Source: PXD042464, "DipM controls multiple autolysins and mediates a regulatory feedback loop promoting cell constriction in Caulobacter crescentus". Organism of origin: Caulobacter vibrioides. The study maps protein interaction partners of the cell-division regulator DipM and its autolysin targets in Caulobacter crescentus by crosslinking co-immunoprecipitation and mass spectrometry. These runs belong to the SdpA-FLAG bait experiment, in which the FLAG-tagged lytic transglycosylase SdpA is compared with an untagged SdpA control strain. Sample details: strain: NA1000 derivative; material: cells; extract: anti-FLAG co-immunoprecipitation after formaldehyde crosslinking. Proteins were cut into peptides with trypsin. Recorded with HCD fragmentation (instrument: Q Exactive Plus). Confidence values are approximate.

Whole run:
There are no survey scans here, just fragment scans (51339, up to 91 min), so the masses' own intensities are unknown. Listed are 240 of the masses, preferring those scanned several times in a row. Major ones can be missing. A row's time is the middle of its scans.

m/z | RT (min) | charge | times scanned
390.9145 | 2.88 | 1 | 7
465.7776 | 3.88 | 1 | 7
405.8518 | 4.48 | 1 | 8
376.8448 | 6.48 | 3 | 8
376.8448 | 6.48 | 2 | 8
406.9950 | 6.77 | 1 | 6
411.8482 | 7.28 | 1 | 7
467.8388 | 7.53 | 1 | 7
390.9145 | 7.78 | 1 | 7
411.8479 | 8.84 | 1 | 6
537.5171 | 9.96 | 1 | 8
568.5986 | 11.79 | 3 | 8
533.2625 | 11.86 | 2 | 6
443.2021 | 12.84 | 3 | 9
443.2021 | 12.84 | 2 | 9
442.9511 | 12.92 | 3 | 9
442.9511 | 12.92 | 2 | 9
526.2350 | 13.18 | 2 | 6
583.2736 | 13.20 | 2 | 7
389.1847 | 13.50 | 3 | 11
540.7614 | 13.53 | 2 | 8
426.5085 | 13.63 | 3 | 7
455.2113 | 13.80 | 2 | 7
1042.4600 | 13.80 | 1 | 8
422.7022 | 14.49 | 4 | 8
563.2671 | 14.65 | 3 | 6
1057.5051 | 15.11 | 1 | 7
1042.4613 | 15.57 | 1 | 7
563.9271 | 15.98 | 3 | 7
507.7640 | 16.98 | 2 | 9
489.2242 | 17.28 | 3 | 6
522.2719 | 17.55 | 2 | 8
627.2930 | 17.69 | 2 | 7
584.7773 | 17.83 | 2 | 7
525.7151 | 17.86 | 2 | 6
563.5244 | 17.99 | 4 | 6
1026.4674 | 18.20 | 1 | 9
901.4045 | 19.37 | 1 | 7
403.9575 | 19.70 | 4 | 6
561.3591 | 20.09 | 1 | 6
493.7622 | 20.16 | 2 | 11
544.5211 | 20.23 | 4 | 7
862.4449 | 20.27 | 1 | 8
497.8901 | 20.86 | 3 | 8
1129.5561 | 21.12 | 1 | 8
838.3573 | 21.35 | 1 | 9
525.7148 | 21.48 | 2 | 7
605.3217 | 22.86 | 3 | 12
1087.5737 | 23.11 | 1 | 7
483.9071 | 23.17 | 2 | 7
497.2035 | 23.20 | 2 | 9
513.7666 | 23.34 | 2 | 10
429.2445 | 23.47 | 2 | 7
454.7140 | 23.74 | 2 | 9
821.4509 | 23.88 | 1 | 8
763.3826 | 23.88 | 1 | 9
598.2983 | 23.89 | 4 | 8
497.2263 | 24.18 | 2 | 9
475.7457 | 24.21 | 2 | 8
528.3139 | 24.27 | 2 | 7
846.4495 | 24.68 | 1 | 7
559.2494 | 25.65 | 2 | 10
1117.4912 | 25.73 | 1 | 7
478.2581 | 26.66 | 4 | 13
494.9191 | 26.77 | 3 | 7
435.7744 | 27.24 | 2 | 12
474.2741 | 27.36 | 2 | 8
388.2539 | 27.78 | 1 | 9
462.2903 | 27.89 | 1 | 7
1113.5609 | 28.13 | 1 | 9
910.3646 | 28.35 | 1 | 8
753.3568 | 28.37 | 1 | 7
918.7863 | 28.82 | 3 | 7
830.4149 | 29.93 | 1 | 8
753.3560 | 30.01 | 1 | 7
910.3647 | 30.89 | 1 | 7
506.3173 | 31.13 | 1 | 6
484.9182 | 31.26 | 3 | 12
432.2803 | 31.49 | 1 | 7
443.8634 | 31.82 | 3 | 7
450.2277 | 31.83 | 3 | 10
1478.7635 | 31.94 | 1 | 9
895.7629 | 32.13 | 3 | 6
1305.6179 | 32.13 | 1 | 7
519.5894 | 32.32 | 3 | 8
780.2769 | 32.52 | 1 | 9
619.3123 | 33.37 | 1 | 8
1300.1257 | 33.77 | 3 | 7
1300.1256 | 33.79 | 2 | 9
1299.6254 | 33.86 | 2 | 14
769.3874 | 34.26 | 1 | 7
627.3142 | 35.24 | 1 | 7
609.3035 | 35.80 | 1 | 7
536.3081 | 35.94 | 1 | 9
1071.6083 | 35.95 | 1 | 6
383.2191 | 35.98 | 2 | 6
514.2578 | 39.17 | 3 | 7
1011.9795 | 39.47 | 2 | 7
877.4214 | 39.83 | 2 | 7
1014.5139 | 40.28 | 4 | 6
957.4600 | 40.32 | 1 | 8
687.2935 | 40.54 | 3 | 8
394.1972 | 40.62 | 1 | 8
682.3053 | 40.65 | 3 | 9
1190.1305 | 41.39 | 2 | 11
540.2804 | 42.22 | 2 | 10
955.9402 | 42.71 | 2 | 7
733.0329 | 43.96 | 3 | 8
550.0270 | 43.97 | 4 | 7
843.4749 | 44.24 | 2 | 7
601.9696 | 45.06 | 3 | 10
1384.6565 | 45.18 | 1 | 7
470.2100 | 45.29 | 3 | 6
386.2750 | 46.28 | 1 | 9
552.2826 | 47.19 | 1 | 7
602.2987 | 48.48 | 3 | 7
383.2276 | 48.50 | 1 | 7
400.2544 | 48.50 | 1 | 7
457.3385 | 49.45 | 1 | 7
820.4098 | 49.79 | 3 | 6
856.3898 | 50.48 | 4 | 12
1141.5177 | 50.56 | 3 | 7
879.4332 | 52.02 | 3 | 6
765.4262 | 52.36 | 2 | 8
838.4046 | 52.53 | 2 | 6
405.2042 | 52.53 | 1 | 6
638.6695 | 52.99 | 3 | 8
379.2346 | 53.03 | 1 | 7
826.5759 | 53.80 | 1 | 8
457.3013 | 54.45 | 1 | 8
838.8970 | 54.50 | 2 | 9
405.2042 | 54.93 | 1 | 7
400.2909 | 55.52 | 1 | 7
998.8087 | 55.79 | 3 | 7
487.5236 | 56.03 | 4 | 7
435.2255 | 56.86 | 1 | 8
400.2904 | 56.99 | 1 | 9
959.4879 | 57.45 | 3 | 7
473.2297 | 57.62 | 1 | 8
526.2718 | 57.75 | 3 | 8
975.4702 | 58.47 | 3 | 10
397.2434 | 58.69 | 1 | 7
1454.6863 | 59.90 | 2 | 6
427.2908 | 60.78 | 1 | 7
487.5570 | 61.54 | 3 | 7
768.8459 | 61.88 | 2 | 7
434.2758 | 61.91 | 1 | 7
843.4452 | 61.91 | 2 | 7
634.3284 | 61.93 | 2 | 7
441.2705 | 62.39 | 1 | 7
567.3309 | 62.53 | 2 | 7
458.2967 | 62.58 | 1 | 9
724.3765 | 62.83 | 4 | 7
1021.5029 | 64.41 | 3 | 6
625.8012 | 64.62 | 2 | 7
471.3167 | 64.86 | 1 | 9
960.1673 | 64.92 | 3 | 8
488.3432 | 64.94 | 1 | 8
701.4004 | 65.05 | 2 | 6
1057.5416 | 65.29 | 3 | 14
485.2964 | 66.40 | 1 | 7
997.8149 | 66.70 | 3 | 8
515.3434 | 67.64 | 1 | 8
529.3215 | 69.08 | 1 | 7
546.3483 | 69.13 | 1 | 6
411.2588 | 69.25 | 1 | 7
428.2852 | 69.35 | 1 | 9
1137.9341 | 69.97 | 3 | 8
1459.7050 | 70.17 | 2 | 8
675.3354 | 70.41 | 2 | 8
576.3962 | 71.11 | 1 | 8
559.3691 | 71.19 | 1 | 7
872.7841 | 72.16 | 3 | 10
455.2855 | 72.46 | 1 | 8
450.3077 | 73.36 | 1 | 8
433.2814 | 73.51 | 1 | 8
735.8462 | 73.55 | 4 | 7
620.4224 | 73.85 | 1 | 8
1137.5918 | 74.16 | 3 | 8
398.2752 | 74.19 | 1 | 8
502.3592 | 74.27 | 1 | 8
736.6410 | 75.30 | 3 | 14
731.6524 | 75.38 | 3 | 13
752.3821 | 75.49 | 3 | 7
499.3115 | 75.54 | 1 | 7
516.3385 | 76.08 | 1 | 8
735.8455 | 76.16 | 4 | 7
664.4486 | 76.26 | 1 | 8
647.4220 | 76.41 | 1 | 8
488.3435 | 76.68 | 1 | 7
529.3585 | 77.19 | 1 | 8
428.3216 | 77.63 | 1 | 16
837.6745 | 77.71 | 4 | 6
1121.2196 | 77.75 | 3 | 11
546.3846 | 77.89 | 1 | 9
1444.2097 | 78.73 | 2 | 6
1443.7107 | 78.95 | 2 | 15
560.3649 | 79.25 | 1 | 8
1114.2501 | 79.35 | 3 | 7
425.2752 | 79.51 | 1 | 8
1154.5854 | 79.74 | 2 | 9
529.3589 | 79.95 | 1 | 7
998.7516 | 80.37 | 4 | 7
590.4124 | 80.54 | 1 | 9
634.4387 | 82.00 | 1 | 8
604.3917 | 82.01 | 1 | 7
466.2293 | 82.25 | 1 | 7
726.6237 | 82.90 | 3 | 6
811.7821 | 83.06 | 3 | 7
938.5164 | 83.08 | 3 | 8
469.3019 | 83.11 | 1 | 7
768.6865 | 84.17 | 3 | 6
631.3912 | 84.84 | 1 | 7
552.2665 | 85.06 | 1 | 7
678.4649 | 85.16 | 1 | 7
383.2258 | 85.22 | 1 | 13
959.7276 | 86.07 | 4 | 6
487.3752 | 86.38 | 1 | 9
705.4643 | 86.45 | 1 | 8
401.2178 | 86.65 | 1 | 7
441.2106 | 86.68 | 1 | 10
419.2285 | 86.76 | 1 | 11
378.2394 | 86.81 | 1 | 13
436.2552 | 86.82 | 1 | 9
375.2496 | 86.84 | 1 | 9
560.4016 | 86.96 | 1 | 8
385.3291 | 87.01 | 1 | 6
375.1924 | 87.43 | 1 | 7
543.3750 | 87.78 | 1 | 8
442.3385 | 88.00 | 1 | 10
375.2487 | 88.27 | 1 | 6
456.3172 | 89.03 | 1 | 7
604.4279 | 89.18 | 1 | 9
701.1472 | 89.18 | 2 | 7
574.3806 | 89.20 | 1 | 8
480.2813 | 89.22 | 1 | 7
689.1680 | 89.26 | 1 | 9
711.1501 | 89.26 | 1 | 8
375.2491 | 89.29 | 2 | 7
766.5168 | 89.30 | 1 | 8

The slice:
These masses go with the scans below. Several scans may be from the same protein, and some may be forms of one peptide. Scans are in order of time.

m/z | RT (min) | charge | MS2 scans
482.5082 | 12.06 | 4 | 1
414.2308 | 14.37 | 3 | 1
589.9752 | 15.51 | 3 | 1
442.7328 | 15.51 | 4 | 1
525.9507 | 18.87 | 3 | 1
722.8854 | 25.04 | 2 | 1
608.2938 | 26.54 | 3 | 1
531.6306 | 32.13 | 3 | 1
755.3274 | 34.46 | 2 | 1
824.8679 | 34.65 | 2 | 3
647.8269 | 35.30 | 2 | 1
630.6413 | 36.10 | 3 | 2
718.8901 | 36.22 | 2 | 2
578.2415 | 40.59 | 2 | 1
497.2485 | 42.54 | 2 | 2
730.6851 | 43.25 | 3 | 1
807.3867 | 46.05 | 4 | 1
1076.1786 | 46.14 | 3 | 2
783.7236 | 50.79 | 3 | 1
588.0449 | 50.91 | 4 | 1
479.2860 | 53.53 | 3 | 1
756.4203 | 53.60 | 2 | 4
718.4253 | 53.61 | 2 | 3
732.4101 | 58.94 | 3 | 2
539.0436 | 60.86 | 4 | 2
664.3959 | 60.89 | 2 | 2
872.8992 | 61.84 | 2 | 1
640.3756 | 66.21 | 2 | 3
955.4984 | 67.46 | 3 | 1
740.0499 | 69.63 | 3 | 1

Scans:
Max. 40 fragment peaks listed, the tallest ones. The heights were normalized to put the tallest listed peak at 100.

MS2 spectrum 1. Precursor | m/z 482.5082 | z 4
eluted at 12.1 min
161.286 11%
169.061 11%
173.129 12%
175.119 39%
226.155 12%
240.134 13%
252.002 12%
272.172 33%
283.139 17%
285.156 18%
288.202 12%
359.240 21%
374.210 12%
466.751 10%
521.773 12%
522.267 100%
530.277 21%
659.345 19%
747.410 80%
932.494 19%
Interpreted peaks: 175.119 = y1 +R; 522.267 = y4 +PYS; 747.410 = y6 +PK; 374.210 = y6^2; 932.494 = y8 +GQ; 466.751 = y8^2; 659.345 = y12^2; 521.773 = y9-H2O^2; 240.134 = b3-NH3; 226.155 = int PK; 283.139 = int PGQ
Putative peptide: AKGAPGQGSIQGQPKPYSR
Estimated probability: 90%
From: peptidylprolyl isomerase (CCNA_01030, A0A0H3C5B3)

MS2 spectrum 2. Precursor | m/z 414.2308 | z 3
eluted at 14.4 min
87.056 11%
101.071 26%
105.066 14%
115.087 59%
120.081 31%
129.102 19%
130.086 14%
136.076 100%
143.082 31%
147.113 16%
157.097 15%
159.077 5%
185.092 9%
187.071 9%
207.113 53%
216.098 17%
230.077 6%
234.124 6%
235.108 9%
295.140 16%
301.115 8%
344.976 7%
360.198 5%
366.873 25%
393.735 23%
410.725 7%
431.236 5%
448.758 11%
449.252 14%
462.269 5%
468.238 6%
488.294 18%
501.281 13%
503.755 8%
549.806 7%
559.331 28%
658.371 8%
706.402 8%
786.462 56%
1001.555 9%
Interpreted peaks: 147.113 = y1 +K; 462.269 = y4 +PAF; 786.462 = y7 +PAR; 393.735 = y7^2; 1001.555 = y9 +SQ; 501.281 = y9^2; 549.806 = y10^2 +P; 366.873 = y10^3; 143.082 = b2 +AA; 129.102 = y1-H2O; 130.086 = y1-NH3; 449.252 = y8-NH3^2; 115.087 = a2; 101.071 = immonium Q; 120.081 = immonium F
Putative peptide: AAPSQPARPAFK
Estimated probability: 90%
From: Cell cycle regulatory protein GcrA (gcrA, A0A0H3C9J4)

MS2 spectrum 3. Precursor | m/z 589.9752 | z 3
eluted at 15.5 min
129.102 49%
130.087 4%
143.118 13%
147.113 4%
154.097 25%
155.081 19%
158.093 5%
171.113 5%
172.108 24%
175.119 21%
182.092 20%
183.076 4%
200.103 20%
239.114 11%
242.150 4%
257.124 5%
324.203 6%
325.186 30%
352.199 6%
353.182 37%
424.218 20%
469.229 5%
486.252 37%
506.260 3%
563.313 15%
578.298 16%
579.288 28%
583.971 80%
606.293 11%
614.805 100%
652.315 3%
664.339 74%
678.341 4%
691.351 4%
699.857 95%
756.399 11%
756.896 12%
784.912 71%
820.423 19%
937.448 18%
Interpreted peaks: 175.119 = y1 +R; 563.313 = y5; 678.341 = y6 +D; 486.252 = y8^2 +HR; 579.288 = y10^2 +GE; 614.805 = y11^2 +A; 664.339 = y12^2 +V; 699.857 = y13^2 +A; 756.399 = y14^2 +L; 784.912 = y15^2 +G; 820.423 = y16^2 +A; 200.103 = b2 +QA; 257.124 = b3 +G; 158.093 = y1-NH3; 606.293 = y11-NH3^2; 691.351 = y13-NH3^2; 182.092 = b2-H2O; 183.076 = b2-NH3; 239.114 = b3-H2O; 352.199 = b4-H2O; 353.182 = b4-NH3; 424.218 = b5-NH3; 172.108 = a2; 583.971 = precursor-H2O^3; 143.118 = int GL-CO; 171.113 = int GL; 242.150 = int AGL; 756.896 = y14^2+i
Putative peptide: QAGLAVAGEHRDSTLSR
Estimated probability: 99%
From: TonB accessory protein exbB (exbB, A0A0H3CAE9)

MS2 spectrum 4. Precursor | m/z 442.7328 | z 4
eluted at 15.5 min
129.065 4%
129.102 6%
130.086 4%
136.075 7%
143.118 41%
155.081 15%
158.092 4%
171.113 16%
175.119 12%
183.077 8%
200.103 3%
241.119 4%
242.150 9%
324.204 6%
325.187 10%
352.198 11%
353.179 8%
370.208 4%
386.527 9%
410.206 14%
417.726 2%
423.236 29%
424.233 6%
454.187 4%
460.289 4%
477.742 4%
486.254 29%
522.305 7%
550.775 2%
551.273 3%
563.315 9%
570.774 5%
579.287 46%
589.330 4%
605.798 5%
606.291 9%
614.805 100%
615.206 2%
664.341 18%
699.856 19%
The same neutral mass as scan 3, at another charge and at about the same time. The peaks in common include scan 3's b2, y1, y5, y8^2, y10^2, y11^2, y12^2 and y13^2.
Interpreted peaks: 175.119 = y1 +R; 563.315 = y5; 417.726 = y7^2 +RD; 486.254 = y8^2 +H; 550.775 = y9^2 +E; 579.287 = y10^2 +G; 386.527 = y10^3; 614.805 = y11^2 +A; 410.206 = y11^3; 664.341 = y12^2 +V; 699.856 = y13^2 +A; 200.103 = b2 +QA; 370.208 = b4 +GL; 158.092 = y1-NH3; 477.742 = y8-NH3^2; 570.774 = y10-NH3^2; 605.798 = y11-H2O^2; 606.291 = y11-NH3^2; 183.077 = b2-NH3; 352.198 = b4-H2O; 353.179 = b4-NH3; 423.236 = b5-H2O; 522.305 = b6-H2O; 129.065 = int AG; 143.118 = int GL-CO; 171.113 = int GL; 242.150 = int AGL; 551.273 = y9^2+i
Putative peptide: QAGLAVAGEHRDSTLSR
Estimated probability: 99%
From: TonB accessory protein exbB (exbB, A0A0H3CAE9)

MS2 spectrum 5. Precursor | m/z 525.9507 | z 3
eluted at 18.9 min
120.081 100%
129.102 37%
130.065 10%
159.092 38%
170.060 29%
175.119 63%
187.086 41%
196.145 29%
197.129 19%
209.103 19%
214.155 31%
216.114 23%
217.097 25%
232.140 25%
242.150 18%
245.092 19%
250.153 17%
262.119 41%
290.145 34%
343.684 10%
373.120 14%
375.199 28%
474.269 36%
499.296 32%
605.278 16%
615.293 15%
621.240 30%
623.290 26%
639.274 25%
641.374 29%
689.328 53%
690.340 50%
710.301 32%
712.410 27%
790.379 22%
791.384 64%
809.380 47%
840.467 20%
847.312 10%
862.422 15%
Interpreted peaks: 175.119 = y1 +R; 499.296 = y4 +PLN; 250.153 = y4^2; 641.374 = y6 +AA; 712.410 = y7 +A; 840.467 = y8 +Q; 209.103 = b2 +AH; 623.290 = b7; 605.278 = b7-H2O
Putative peptide: AHAGGQTIQAAAPLNR
Estimated probability: 90%
From: Alpha-glucosidase (CCNA_00831, A0A0H3C6E5)
Probably mixed in: WKGENVATSEVAER/3 at m/z 525.93, with 375.199 = y3; 474.269 = y4; 615.293 = b5; 690.340 = y6; 791.384 = y7; 862.422 = y8

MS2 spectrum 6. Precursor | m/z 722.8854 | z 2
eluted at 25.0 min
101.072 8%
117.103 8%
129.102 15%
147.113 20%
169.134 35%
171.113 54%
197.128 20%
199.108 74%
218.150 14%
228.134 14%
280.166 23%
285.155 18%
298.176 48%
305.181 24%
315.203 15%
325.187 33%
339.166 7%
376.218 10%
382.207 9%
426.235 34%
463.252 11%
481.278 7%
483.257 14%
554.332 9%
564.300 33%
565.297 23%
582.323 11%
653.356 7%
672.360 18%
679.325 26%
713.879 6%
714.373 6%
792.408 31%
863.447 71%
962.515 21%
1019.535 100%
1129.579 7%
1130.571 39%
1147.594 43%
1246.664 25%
Interpreted peaks: 147.113 = y1 +K; 218.150 = y2 +A; 305.181 = y3 +S; 376.218 = y4 +A; 463.252 = y5 +S; 564.300 = y6 +T; 679.325 = y7 +D; 792.408 = y8 +L; 863.447 = y9 +A; 962.515 = y10 +V; 1019.535 = y11 +G; 1147.594 = y12 +Q; 1246.664 = y13 +V; 672.360 = y14^2 +P; 199.108 = b2 +TP; 298.176 = b3 +V; 426.235 = b4 +Q; 483.257 = b5 +G; 582.323 = b6 +V; 653.356 = b7 +A; 129.102 = y1-H2O; 1129.579 = y12-H2O; 1130.571 = y12-NH3; 280.166 = b3-H2O; 565.297 = b6-NH3; 171.113 = a2; 554.332 = a6; 713.879 = precursor-H2O^2; 714.373 = precursor-NH3^2; 169.134 = int PV-CO; 197.128 = int PV; 228.134 = int VQ; 285.155 = int VQG; 325.187 = int PVQ; 382.207 = int PVQG; 481.278 = int PVQGV; 101.072 = immonium Q
Putative peptide: TPVQGVALDTSASAK
Estimated probability: 99%
From: Uroporphyrinogen decarboxylase (hemE, B8GW41)

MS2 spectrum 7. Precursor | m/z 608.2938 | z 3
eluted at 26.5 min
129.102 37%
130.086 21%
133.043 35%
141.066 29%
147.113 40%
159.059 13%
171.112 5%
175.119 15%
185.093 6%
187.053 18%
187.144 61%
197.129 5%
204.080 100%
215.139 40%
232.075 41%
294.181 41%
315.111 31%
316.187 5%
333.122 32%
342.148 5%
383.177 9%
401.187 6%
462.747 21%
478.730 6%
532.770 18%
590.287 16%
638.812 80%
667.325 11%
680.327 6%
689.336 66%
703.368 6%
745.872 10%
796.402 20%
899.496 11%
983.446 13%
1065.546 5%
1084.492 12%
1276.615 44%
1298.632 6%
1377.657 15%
Interpreted peaks: 147.113 = y1 +K; 294.181 = y2 +F; 532.770 = y8^2; 590.287 = y9^2 +D; 1276.615 = y10 +P; 638.812 = y10^2; 1377.657 = y11 +T; 689.336 = y11^2; 745.872 = y12^2 +I; 796.402 = y13^2 +T; 232.075 = b2 +C(+57.02)A; 333.122 = b3 +T; 129.102 = y1-H2O; 130.086 = y1-NH3; 680.327 = y11-H2O^2; 315.111 = b3-H2O; 133.043 = a1; 204.080 = a2; 187.144 = int TI-CO; 197.129 = int TI-H2O; 215.139 = int TI; 316.187 = int TIT
Putative peptide: C(+57.02)ATITPDEQRVEEFK
Estimated probability: 99%
From: Isocitrate dehydrogenase [NADP] (CCNA_02607, A0A0H3C9I5)

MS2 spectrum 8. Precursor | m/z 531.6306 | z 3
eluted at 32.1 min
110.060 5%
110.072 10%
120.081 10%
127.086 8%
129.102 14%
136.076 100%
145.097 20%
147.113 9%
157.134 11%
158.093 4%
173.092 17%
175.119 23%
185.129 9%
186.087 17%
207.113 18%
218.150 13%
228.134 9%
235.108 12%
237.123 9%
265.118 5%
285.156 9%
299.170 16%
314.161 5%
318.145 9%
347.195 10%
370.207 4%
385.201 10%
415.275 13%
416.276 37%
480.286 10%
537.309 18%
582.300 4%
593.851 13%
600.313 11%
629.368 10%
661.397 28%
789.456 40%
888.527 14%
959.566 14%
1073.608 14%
Interpreted peaks: 175.119 = y1 +R; 661.397 = y6; 789.456 = y7 +Q; 888.527 = y8 +V; 959.566 = y9 +A; 480.286 = y9^2; 1073.608 = y10 +N; 537.309 = y10^2; 593.851 = y11^2 +I; 629.368 = y12^2 +A; 173.092 = b2 +AT; 158.093 = y1-NH3; 318.145 = b3-H2O; 145.097 = a2; 157.134 = int AI-CO; 185.129 = int AI; 186.087 = int NA; 207.113 = int YA-CO; 228.134 = int IN; 235.108 = int YA; 237.123 = int TY-CO; 265.118 = int TY; 285.156 = int NAV; 299.170 = int AIN; 370.207 = int AINA; 136.076 = immonium Y
Putative peptide: ATYAINAVQSSLAKR
Estimated probability: 99%
From: TonB accessory protein exbB (exbB, A0A0H3CAE9)

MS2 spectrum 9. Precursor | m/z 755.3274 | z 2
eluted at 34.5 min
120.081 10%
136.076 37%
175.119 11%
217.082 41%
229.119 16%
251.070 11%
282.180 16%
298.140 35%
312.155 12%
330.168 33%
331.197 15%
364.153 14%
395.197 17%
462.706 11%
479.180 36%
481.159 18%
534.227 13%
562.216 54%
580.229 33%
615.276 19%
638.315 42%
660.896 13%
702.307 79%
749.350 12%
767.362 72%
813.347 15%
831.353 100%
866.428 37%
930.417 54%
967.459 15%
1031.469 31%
Interpreted peaks: 395.197 = y3 +M(+15.99)TK; 615.276 = y5 +GY; 702.307 = y6 +S; 831.353 = y7 +E; 930.417 = y8 +V; 1031.469 = y9 +T; 251.070 = b2 +VC(+47.98); 364.153 = b3 +I; 479.180 = b4 +D; 580.229 = b5 +T; 331.197 = y3-CH4SO; 638.315 = y6-CH4SO; 813.347 = y7-H2O; 866.428 = y8-CH4SO; 562.216 = b5-H2O; 217.082 = int DT; 229.119 = int ID; 312.155 = int IDT-H2O; 330.168 = int IDT; 481.159 = int C(+47.98)IDT; 136.076 = immonium Y
Putative peptide: VC(+47.98)IDTVESGYM(+15.99)TK
Estimated probability: 85%
From: Isocitrate dehydrogenase [NADP] (CCNA_02607, A0A0H3C9I5)

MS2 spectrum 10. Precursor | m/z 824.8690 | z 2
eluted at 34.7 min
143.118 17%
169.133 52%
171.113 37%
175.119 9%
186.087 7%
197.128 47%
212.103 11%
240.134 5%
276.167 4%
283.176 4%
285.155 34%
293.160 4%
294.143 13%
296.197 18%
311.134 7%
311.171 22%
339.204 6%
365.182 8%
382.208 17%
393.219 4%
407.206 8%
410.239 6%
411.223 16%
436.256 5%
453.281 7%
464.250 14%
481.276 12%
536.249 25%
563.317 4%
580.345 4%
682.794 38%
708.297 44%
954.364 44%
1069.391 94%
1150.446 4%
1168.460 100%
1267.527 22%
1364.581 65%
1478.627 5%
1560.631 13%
Interpreted peaks: 175.119 = y1 +R; 276.167 = y2 +T; 407.206 = y3 +M; 536.249 = y4 +E; 708.297 = y6 +GD; 954.364 = y8 +MD; 1069.391 = y9 +D; 1168.460 = y10 +V; 1267.527 = y11 +V; 1364.581 = y12 +P; 682.794 = y12^2; 1478.627 = y13 +N; 171.113 = b2 +VA; 285.155 = b3 +N; 382.208 = b4 +P; 481.276 = b5 +V; 580.345 = b6 +V; 1150.446 = y10-H2O; 365.182 = b4-NH3; 464.250 = b5-NH3; 563.317 = b6-NH3; 143.118 = a2; 453.281 = a5; 169.133 = int PV-CO; 186.087 = int AN; 197.128 = int PV; 212.103 = int NP; 296.197 = int PVV; 311.171 = int NPV; 410.239 = int NPVV; 411.223 = int PVVD
Putative peptide: VANPVVDMDGDEMTR
Estimated probability: 99%
From: Isocitrate dehydrogenase [NADP] (CCNA_02607, A0A0H3C9I5)

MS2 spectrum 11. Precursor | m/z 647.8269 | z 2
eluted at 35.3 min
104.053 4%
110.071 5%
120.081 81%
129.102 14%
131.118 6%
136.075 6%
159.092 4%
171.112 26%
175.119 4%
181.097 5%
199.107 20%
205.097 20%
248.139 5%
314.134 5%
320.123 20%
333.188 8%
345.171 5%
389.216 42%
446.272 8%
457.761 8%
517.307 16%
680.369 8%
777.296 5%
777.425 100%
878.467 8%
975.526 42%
Interpreted peaks: 175.119 = y1 +R; 333.188 = y3 +AS; 446.272 = y4 +L; 517.307 = y5 +A; 680.369 = y6 +Y; 777.425 = y7 +P; 389.216 = y7^2; 878.467 = y8 +T; 975.526 = y9 +P; 205.097 = b2 +FG; 320.123 = b3 +D; 171.112 = int PT-CO; 181.097 = int PT-H2O; 199.107 = int PT; 314.134 = int DPT; 120.081 = immonium F; 136.075 = immonium Y
Putative peptide: FGDPTPYALASR
Estimated probability: 99%
From: Alpha-glucosidase (CCNA_00831, A0A0H3C6E5)

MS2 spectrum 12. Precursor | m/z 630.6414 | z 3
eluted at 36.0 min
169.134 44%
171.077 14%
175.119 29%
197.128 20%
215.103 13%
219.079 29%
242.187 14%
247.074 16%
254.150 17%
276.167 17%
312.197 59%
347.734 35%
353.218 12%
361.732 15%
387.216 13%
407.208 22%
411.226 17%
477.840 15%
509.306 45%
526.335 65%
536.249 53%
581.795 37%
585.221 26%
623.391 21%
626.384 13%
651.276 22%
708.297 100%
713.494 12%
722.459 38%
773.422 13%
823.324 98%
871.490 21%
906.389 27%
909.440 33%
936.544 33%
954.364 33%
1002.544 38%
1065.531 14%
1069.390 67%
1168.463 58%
Compared with scan 10, the neutral mass is about 241.18 Da heavier. Shared peaks include scan 10's y1, y2, y3, y4, y6, y8, y9 and y10. Shifted by that mass: that scan's b3 to 526.335 (b5 here), b4 to 623.391 (b6 here), b5 to 722.459 (b7 here).
Interpreted peaks: 175.119 = y1 +R; 276.167 = y2 +T; 407.208 = y3 +M; 536.249 = y4 +E; 651.276 = y5 +D; 708.297 = y6 +G; 823.324 = y7 +D; 954.364 = y8 +M; 1069.390 = y9 +D; 1168.463 = y10 +V; 242.187 = b2 +IK; 526.335 = b5 +VAN; 623.391 = b6 +P; 312.197 = b6^2; 722.459 = b7 +V; 361.732 = b7^2; 936.544 = b9 +VD; 509.306 = b5-NH3; 353.218 = b7-NH3^2; 169.134 = int PV-CO; 197.128 = int PV; 215.103 = int VD; 219.079 = int DM-CO; 247.074 = int DM; 411.226 = int PVVD
Putative peptide: IKVANPVVDMDGDEMTR
Estimated probability: 99%
From: Isocitrate dehydrogenase [NADP] (CCNA_02607, A0A0H3C9I5)

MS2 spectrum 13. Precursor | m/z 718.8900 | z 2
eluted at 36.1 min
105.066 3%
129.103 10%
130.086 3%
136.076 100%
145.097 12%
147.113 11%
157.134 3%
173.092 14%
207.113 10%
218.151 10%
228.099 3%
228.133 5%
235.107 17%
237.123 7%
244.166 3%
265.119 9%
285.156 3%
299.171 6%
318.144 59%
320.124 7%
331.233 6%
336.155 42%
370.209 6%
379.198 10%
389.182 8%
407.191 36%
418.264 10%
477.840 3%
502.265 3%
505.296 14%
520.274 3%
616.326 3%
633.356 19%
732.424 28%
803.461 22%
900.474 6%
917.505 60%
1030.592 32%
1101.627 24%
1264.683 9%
Compared with scan 8, the neutral mass is about 156.10 Da lighter. Recurring here: scan 8's b2. Moved by the same mass: scan 8's y6 to 505.296 (y5 here), y7 to 633.356 (y6 here), y8 to 732.424 (y7 here), y9 to 803.461 (y8 here), y10 to 917.505 (y9 here).
Interpreted peaks: 147.113 = y1 +K; 218.151 = y2 +A; 331.233 = y3 +L; 418.264 = y4 +S; 505.296 = y5 +S; 633.356 = y6 +Q; 732.424 = y7 +V; 803.461 = y8 +A; 917.505 = y9 +N; 1030.592 = y10 +I; 1101.627 = y11 +A; 1264.683 = y12 +Y; 173.092 = b2 +AT; 336.155 = b3 +Y; 407.191 = b4 +A; 520.274 = b5 +I; 129.103 = y1-H2O; 130.086 = y1-NH3; 616.326 = y6-NH3; 900.474 = y9-NH3; 318.144 = b3-H2O; 389.182 = b4-H2O; 502.265 = b5-H2O; 145.097 = a2; 379.198 = a4; 207.113 = int YA-CO; 228.133 = int IN; 235.107 = int YA; 237.123 = int TY-CO; 265.119 = int TY; 285.156 = int NAV; 299.171 = int AIN; 370.209 = int AINA; 136.076 = immonium Y
Putative peptide: ATYAINAVQSSLAK
Estimated probability: 99%
From: TonB accessory protein exbB (exbB, A0A0H3CAE9)

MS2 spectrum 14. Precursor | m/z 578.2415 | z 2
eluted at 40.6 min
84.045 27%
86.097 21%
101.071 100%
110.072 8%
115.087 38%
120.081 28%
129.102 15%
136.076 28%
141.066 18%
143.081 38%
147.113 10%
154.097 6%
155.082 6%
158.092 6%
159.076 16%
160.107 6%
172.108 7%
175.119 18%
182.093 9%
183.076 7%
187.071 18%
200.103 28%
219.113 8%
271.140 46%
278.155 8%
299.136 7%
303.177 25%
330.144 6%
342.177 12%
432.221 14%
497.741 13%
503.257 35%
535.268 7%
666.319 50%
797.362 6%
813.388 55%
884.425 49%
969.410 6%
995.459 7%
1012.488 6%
Interpreted peaks: 147.113 = y1 +K; 278.155 = y2 +M; 535.268 = y4 +AW; 797.362 = y6 +FD; 969.410 = y8 +GD; 187.071 = b2 +AD; 129.102 = y1-H2O; 159.076 = a2; 120.081 = immonium F
Putative peptide: ADGDFDAWMK
Estimated probability: 90%
From: Carbamoyl phosphate synthase small chain (carA, Q9A4J7)

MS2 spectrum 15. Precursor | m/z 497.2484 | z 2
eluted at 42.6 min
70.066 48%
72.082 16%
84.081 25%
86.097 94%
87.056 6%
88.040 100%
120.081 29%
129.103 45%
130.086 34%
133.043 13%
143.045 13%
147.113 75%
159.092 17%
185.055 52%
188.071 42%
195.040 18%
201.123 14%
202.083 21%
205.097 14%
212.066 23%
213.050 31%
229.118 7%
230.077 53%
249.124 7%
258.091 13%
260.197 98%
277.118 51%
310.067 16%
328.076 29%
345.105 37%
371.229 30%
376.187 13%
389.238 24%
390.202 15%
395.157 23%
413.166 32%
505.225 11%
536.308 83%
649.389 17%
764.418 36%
Interpreted peaks: 147.113 = y1 +K; 260.197 = y2 +L; 389.238 = y3 +E; 536.308 = y4 +F; 649.389 = y5 +L; 764.418 = y6 +D; 230.077 = b2 +DN; 345.105 = b3 +D; 129.103 = y1-H2O; 130.086 = y1-NH3; 371.229 = y3-H2O; 212.066 = b2-H2O; 213.050 = b2-NH3; 328.076 = b3-NH3; 88.040 = a1; 202.083 = a2; 201.123 = int DL-CO; 229.118 = int DL; 249.124 = int FE-CO; 277.118 = int FE; 376.187 = int DLF; 390.202 = int LFE; 505.225 = int DLFE; 84.081 = immonium K-NH3; 86.097 = immonium L/I; 87.056 = immonium N; 120.081 = immonium F
Putative peptide: DNDLFELK
Estimated probability: 99%
From: SapC surface layer protein (CCNA_00215, A0A0H3C4Q7)

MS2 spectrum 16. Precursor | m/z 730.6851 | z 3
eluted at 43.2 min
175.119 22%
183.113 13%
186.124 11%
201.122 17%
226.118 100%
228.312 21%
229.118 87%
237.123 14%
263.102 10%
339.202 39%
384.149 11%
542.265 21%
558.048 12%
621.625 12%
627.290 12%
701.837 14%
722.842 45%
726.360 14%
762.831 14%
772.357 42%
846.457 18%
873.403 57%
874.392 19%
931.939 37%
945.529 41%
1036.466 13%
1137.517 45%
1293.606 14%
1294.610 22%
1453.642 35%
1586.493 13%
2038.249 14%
Interpreted peaks: 175.119 = y1 +R; 542.265 = y4 +ETH; 772.357 = y6 +TE; 873.403 = y7 +T; 1036.466 = y8 +Y; 1137.517 = y9 +T; 1293.606 = y11 +GV; 1453.642 = y12 +C(+57.02); 931.939 = y16^2; 621.625 = y16^3; 229.118 = b2 +ID; 201.122 = a2; 226.118 = int PQ; 339.202 = int PQI; 627.290 = int PQIAC(+57.02)G
Putative peptide: IDVPQIAC(+57.02)GVTYTTEETHR
Estimated probability: 99%
From: tRNA uridine 5-carboxymethylaminomethyl modification enzyme MnmG (mnmG, B8GW33)

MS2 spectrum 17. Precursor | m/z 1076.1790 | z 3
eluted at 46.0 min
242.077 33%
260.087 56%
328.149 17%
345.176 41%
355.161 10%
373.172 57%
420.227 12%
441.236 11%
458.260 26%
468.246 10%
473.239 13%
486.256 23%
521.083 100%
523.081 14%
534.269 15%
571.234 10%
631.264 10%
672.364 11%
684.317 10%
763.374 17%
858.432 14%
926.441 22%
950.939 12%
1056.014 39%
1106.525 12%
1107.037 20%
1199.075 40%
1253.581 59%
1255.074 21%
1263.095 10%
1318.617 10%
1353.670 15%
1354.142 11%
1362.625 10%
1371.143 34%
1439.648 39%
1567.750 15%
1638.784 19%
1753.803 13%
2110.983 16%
Interpreted peaks: 420.227 = y3 +C(+57.02)IK; 534.269 = y4 +N; 763.374 = y6 +TQ; 926.441 = y7 +Y; 1253.581 = y10 +PTE; 1439.648 = y12 +GE; 1567.750 = y13 +K; 1638.784 = y14 +A; 1753.803 = y15 +D; 950.939 = y16^2 +F; 2110.983 = y18 +PL; 1056.014 = y18^2; 1106.525 = y19^2 +T; 1199.075 = y21^2 +GQ; 1263.095 = y22^2 +Q; 1371.143 = y24^2 +SE; 260.087 = b3 +GSD; 373.172 = b4 +L; 486.256 = b5 +L; 1318.617 = y23-H2O^2; 1362.625 = y24-NH3^2; 242.077 = b3-H2O; 355.161 = b4-H2O; 468.246 = b5-H2O; 684.317 = b7-H2O; 345.176 = a4; 458.260 = a5; 328.149 = int EPT; 473.239 = int PLFD
Putative peptide: GSDLLSEQGQTPLFDAKGEPTEYTQNC(+57.02)IK
Estimated probability: 99%
From: SapC surface layer protein (CCNA_00215, A0A0H3C4Q7)

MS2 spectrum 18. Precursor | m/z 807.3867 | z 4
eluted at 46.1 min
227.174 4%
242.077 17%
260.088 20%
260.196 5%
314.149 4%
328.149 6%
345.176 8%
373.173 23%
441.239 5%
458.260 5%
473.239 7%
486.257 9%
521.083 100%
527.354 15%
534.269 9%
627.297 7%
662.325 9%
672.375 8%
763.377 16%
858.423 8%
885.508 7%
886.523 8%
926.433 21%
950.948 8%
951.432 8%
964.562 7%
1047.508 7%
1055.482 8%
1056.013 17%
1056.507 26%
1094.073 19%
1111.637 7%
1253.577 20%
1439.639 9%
The same neutral mass as scan 17, at another charge and at about the same time. Recurring here: that scan's b5, y4, y6, y7, y10, y12, y16^2 and y18^2.
Interpreted peaks: 260.196 = y2 +IK; 534.269 = y4 +NC(+57.02); 662.325 = y5 +Q; 763.377 = y6 +T; 926.433 = y7 +Y; 1055.482 = y8 +E; 1253.577 = y10 +PT; 627.297 = y10^2; 1439.639 = y12 +GE; 950.948 = y16^2; 1056.013 = y18^2 +PL; 260.088 = b3 +GSD; 373.173 = b4 +L; 486.257 = b5 +L; 1047.508 = y18-NH3^2; 242.077 = b3-H2O; 345.176 = a4; 458.260 = a5; 227.174 = int LL; 314.149 = int QGQ; 328.149 = int EPT; 473.239 = int PLFD; 672.375 = int PLFDAK; 1056.507 = y18^2+i
Putative peptide: GSDLLSEQGQTPLFDAKGEPTEYTQNC(+57.02)IK
Estimated probability: 90%
From: SapC surface layer protein (CCNA_00215, A0A0H3C4Q7)

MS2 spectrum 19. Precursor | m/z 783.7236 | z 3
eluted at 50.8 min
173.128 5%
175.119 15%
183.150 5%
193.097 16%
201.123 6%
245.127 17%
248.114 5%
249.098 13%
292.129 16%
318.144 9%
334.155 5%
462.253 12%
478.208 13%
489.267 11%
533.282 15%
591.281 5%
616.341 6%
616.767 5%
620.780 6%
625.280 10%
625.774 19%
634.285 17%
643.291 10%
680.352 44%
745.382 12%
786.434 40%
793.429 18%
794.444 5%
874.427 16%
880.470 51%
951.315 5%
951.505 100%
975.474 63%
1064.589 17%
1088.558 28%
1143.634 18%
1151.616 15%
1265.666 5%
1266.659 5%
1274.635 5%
Interpreted peaks: 175.119 = y1 +R; 462.253 = y3 +WT; 533.282 = y4 +A; 680.352 = y5 +F; 793.429 = y6 +I; 880.470 = y7 +S; 951.505 = y8 +A; 1064.589 = y9 +I; 1151.616 = y10 +S; 1265.666 = y11 +N; 643.291 = b12^2; 248.114 = b2-H2O; 249.098 = b2-NH3; 634.285 = b12-H2O^2; 173.128 = int SI-CO; 201.123 = int SI; 1266.659 = y11+i
Putative peptide: QHQKGESTSTNSIASIFAWTR
Estimated probability: 99%
From: Isocitrate dehydrogenase [NADP] (CCNA_02607, A0A0H3C9I5)

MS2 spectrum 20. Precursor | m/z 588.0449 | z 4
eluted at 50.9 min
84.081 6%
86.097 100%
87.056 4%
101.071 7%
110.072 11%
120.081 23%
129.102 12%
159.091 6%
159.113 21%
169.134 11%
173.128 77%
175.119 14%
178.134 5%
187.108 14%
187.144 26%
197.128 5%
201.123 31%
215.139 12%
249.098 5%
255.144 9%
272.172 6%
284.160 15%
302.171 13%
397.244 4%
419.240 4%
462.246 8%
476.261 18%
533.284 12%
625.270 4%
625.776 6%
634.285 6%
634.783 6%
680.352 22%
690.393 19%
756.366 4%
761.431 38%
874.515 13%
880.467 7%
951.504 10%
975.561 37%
Same neutral mass as scan 19, at another charge and at about the same time. The peaks in common include that scan's y1, y3, y4, y5, y7 and y8.
Interpreted peaks: 175.119 = y1 +R; 462.246 = y3 +WT; 533.284 = y4 +A; 680.352 = y5 +F; 880.467 = y7 +SI; 951.504 = y8 +A; 249.098 = b2-NH3; 634.285 = b12-H2O^2; 634.783 = b12-NH3^2; 101.071 = a1; 84.081 = immonium K-NH3; 86.097 = immonium L/I; 87.056 = immonium N; 110.072 = immonium H; 120.081 = immonium F; 159.091 = immonium W
Putative peptide: QHQKGESTSTNSIASIFAWTR
Estimated probability: 90%
From: Isocitrate dehydrogenase [NADP] (CCNA_02607, A0A0H3C9I5)
Probably mixed in: TVTIATLGFPR/2 at m/z 588.34, with 201.123 = b2; 272.172 = y2; 302.171 = b3; 419.240 = y3; 476.261 = y4; 690.393 = y6; 761.431 = y7; 874.515 = y8; 975.561 = y9

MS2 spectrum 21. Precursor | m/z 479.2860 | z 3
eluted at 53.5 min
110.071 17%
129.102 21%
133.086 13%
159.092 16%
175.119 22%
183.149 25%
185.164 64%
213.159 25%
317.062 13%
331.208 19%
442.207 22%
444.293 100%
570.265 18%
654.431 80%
Interpreted peaks: 175.119 = y1 +R; 331.208 = y3 +VG; 444.293 = y4 +I; 654.431 = y6 +PI; 213.159 = b2 +LV; 185.164 = a2; 442.207 = int PGWT; 570.265 = int PGWTQ; 159.092 = immonium W
Putative peptide: LVPGWTQPIIVGR
Estimated probability: 90%
From: Isocitrate dehydrogenase [NADP] (CCNA_02607, A0A0H3C9I5)

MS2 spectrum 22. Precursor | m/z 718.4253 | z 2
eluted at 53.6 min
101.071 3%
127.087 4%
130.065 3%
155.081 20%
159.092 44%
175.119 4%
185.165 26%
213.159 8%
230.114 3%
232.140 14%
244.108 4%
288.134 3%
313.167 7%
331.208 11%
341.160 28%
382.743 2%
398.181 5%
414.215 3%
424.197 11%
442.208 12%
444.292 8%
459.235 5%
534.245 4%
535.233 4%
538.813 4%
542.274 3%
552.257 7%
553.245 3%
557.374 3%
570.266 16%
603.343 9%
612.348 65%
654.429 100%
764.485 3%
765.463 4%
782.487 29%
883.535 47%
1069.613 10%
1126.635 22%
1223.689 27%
Same neutral mass as scan 21, at another charge and at about the same time. Recurring here: scan 21's b2, y1, y3, y4 and y6.
Interpreted peaks: 175.119 = y1 +R; 232.140 = y2 +G; 331.208 = y3 +V; 444.292 = y4 +I; 557.374 = y5 +I; 654.429 = y6 +P; 782.487 = y7 +Q; 883.535 = y8 +T; 1069.613 = y9 +W; 1126.635 = y10 +G; 1223.689 = y11 +P; 612.348 = y11^2; 213.159 = b2 +LV; 765.463 = y7-NH3; 603.343 = y11-H2O^2; 185.165 = a2; 127.087 = int PG-CO; 155.081 = int PG; 230.114 = int TQ; 244.108 = int GW; 288.134 = int WT; 341.160 = int PGW; 442.208 = int PGWT; 570.266 = int PGWTQ; 101.071 = immonium Q; 159.092 = immonium W
Putative peptide: LVPGWTQPIIVGR
Estimated probability: 99%
From: Isocitrate dehydrogenase [NADP] (CCNA_02607, A0A0H3C9I5)

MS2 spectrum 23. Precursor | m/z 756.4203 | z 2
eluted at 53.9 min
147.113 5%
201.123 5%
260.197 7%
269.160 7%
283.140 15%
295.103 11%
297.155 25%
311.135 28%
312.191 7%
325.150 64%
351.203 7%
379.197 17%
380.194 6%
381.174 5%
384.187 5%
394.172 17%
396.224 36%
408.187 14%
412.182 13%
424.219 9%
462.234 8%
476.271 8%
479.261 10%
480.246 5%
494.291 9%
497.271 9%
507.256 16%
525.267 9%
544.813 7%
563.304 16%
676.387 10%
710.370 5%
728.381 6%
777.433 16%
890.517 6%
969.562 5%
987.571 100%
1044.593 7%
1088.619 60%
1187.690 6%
Interpreted peaks: -
Putative peptide: no confident match

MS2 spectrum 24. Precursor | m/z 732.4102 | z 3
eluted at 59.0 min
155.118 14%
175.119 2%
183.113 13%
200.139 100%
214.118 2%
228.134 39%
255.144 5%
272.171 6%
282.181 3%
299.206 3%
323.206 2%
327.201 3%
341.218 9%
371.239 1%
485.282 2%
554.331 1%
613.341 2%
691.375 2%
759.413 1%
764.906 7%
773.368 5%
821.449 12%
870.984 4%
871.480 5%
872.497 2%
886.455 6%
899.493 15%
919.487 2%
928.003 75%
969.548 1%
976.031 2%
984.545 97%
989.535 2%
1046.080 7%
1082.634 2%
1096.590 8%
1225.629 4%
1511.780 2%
Interpreted peaks: 175.119 = y1 +R; 272.171 = y2 +P; 371.239 = y3 +V; 485.282 = y4 +N; 613.341 = y5 +Q; 773.368 = y6 +C(+57.02); 886.455 = y7 +I; 1096.590 = y9 +PI; 1225.629 = y10 +E; 691.375 = y11^2 +R; 764.906 = y12^2 +F; 821.449 = y13^2 +I; 870.984 = y14^2 +V; 899.493 = y15^2 +G; 928.003 = y16^2 +G; 984.545 = y17^2 +L; 228.134 = b2 +NI; 341.218 = b3 +L; 554.331 = b6 +GGV; 255.144 = y2-NH3; 1511.780 = y12-NH3; 919.487 = y16-NH3^2; 976.031 = y17-NH3^2; 323.206 = b3-H2O; 200.139 = a2; 214.118 = int NV; 327.201 = int LGGV; 871.480 = y14^2+i
Putative peptide: NILGGVIFREPIIC(+57.02)QNVPR
Estimated probability: 99%
From: Isocitrate dehydrogenase [NADP] (CCNA_02607, A0A0H3C9I5)

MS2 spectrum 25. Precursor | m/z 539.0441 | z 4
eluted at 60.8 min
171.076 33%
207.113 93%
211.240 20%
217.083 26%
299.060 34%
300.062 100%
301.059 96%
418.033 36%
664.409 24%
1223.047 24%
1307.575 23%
Interpreted peaks: 664.409 = y5; 217.083 = b2 +TD
Putative peptide: TDSFVQILKDNDLFELKK
Estimated probability: 60%
From: SapC surface layer protein (CCNA_00215, A0A0H3C4Q7), if the peptide is right

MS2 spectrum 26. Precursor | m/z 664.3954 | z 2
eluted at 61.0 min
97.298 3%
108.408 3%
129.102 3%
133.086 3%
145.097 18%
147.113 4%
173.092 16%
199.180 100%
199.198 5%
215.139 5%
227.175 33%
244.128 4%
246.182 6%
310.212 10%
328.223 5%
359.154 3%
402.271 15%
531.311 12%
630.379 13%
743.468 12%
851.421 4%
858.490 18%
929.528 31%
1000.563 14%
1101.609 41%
Interpreted peaks: 147.113 = y1 +K; 246.182 = y2 +V; 402.271 = y4 +GV; 531.311 = y5 +E; 630.379 = y6 +V; 743.468 = y7 +L; 858.490 = y8 +D; 929.528 = y9 +A; 1000.563 = y10 +A; 1101.609 = y11 +T; 227.175 = b2 +LI; 328.223 = b3 +T; 129.102 = y1-H2O; 310.212 = b3-H2O; 199.180 = a2; 145.097 = int TA-CO; 173.092 = int TA; 215.139 = int IT; 244.128 = int TAA; 359.154 = int TAAD
Putative peptide: LITAADLVEGVVK
Estimated probability: 99%
From: Tyrosine--tRNA ligase (tyrS, B8GWL9)

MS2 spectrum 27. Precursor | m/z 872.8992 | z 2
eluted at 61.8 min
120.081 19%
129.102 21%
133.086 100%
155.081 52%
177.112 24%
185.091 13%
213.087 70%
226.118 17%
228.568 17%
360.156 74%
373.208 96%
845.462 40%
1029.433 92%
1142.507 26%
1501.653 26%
Interpreted peaks: 373.208 = y3 +PEK; 1029.433 = y8; 1142.507 = y9 +I; 1501.653 = y12 +PDF; 129.102 = y1-H2O; 155.081 = b2-H2O; 226.118 = b3-H2O; 185.091 = int PD-CO; 213.087 = int PD; 360.156 = int PDF; 120.081 = immonium F
Putative peptide: ATAPDFISFC(+57.02)FDPEK
Estimated probability: 90%
From: Uroporphyrinogen decarboxylase (hemE, B8GW41)

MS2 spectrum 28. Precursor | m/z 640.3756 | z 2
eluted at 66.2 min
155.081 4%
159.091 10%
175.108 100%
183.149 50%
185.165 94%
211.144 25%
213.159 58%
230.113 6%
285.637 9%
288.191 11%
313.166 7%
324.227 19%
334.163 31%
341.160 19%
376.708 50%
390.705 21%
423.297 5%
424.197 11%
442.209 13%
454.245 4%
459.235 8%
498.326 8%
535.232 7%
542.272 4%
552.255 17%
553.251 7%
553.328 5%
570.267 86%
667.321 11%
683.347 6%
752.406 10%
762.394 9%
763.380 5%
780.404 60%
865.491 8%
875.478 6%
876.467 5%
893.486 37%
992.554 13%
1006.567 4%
Compared with scan 22, this peptide measures about 156.10 Da lighter. The peaks in common include scan 22's b2. Moved by the same mass: that scan's y3 to 175.108 (y2 here), y4 to 288.191 (y3 here), y6 to 498.326 (y5 here).
Interpreted peaks: 175.108 = y2 +VG; 288.191 = y3 +I; 498.326 = y5 +PI; 213.159 = b2 +LV; 992.554 = b9; 185.165 = a2; 324.227 = int PII; 341.160 = int PGW; 423.297 = int PIIV; 442.209 = int PGWT; 570.267 = int PGWTQ; 667.321 = int PGWTQP; 159.091 = immonium W
Putative peptide: LVPGWTQPIIVG
Estimated probability: 70%
From: Isocitrate dehydrogenase [NADP] (CCNA_02607, A0A0H3C9I5), if the peptide is right

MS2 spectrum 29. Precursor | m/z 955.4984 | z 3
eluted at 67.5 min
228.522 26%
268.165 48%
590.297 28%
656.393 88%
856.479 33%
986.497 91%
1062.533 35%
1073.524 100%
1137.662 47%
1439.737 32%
Interpreted peaks: 590.297 = y5; 986.497 = y9; 1073.524 = y10 +S; 1439.737 = y14; 268.165 = int PVA
Putative peptide: GFGFLQSKPASAFSPVAVSPDALGEAWK
Estimated probability: 60%
From: Fumarylacetoacetase superfamily protein (CCNA_02614, A0A0H3CB03), if the peptide is right

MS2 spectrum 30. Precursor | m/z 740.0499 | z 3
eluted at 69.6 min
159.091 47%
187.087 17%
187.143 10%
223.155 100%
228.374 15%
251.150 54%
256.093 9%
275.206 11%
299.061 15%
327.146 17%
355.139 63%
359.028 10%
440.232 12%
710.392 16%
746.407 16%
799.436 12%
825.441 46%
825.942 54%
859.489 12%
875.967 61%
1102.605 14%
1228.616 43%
Interpreted peaks: 275.206 = y2 +KK; 746.407 = y6; 859.489 = y7 +I; 1102.605 = y9 +DK; 710.392 = y12^2 +GFL; 825.441 = y14^2 +TE; 875.967 = y15^2 +T; 355.139 = b3 +(-17.03)-QGW; 327.146 = a3; 159.091 = immonium W; 825.942 = y14^2+i
Putative peptide: (-17.03)-QGWLTTEGFLDKIDENLKK
Estimated probability: 90%
From: Isocitrate dehydrogenase [NADP] (CCNA_02607, A0A0H3C9I5)

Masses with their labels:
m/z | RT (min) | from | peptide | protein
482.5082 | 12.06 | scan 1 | AKGAPGQGSIQGQPKPYSR | peptidylprolyl isomerase (A0A0H3C5B3)
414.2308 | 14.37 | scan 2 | AAPSQPARPAFK | gcrA
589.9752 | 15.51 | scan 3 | QAGLAVAGEHRDSTLSR | exbB
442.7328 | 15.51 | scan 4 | QAGLAVAGEHRDSTLSR | exbB
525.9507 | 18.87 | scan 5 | AHAGGQTIQAAAPLNR | Alpha-glucosidase (A0A0H3C6E5)
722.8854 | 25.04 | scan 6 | TPVQGVALDTSASAK | hemE
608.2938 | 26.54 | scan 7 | C(+57.02)ATITPDEQRVEEFK | Isocitrate dehydrogenase [NADP] (A0A0H3C9I5)
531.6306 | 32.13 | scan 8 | ATYAINAVQSSLAKR | exbB
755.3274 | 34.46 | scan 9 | VC(+47.98)IDTVESGYM(+15.99)TK | Isocitrate dehydrogenase [NADP] (A0A0H3C9I5)
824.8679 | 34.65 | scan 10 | VANPVVDMDGDEMTR | Isocitrate dehydrogenase [NADP] (A0A0H3C9I5)
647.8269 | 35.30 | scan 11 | FGDPTPYALASR | Alpha-glucosidase (A0A0H3C6E5)
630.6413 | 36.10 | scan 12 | IKVANPVVDMDGDEMTR | Isocitrate dehydrogenase [NADP] (A0A0H3C9I5)
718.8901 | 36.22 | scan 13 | ATYAINAVQSSLAK | exbB
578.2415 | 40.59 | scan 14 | ADGDFDAWMK | carA
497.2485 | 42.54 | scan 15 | DNDLFELK | SapC surface layer protein (A0A0H3C4Q7)
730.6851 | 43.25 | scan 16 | IDVPQIAC(+57.02)GVTYTTEETHR | mnmG
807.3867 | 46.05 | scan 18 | GSDLLSEQGQTPLFDAKGEPTEYTQNC(+57.02)IK | SapC surface layer protein (A0A0H3C4Q7)
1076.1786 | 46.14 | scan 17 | GSDLLSEQGQTPLFDAKGEPTEYTQNC(+57.02)IK | SapC surface layer protein (A0A0H3C4Q7)
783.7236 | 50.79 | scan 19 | QHQKGESTSTNSIASIFAWTR | Isocitrate dehydrogenase [NADP] (A0A0H3C9I5)
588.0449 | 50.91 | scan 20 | QHQKGESTSTNSIASIFAWTR | Isocitrate dehydrogenase [NADP] (A0A0H3C9I5)
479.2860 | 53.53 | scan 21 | LVPGWTQPIIVGR | Isocitrate dehydrogenase [NADP] (A0A0H3C9I5)
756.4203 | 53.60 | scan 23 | unassigned | -
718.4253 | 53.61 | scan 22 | LVPGWTQPIIVGR | Isocitrate dehydrogenase [NADP] (A0A0H3C9I5)
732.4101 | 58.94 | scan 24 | NILGGVIFREPIIC(+57.02)QNVPR | Isocitrate dehydrogenase [NADP] (A0A0H3C9I5)
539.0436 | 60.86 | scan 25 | TDSFVQILKDNDLFELKK (uncertain) | SapC surface layer protein (A0A0H3C4Q7), if the peptide is right
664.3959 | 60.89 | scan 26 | LITAADLVEGVVK | tyrS
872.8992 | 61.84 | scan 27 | ATAPDFISFC(+57.02)FDPEK | hemE
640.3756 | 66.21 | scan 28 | LVPGWTQPIIVG (uncertain) | Isocitrate dehydrogenase [NADP] (A0A0H3C9I5), if the peptide is right
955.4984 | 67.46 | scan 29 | GFGFLQSKPASAFSPVAVSPDALGEAWK (uncertain) | Fumarylacetoacetase superfamily protein (A0A0H3CB03), if the peptide is right
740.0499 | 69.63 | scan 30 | (-17.03)-QGWLTTEGFLDKIDENLKK | Isocitrate dehydrogenase [NADP] (A0A0H3C9I5)

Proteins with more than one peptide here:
- Scans 3, 4, 8 and 13: 3 peptides of TonB accessory protein exbB (exbB, A0A0H3CAE9). These scans cover residues 168-199 of its 302 residues.
- Scans 5 and 11: 2 peptides of Alpha-glucosidase (CCNA_00831, A0A0H3C6E5). These scans cover residues 240-251 and 843-858 of its 983 residues.
- Scans 6 and 27: 2 peptides of Uroporphyrinogen decarboxylase (hemE, B8GW41). These scans cover residues 46-60 and 263-277 of its 351 residues.
- Scans 7, 9, 10, 12, 19, 20, 21, 22, 24 and 30: 8 peptides of Isocitrate dehydrogenase [NADP] (CCNA_02607, A0A0H3C9I5). These scans cover residues 4-20, 73-87, 101-132, 316-336, 360-372 and 382-400 of its 403 residues. Scan 28 may belong here too.
- Scans 15, 17 and 18: 2 peptides of SapC surface layer protein (CCNA_00215, A0A0H3C4Q7). These scans cover residues 127-155 and 176-183 of its 262 residues. Scan 25 may belong here too.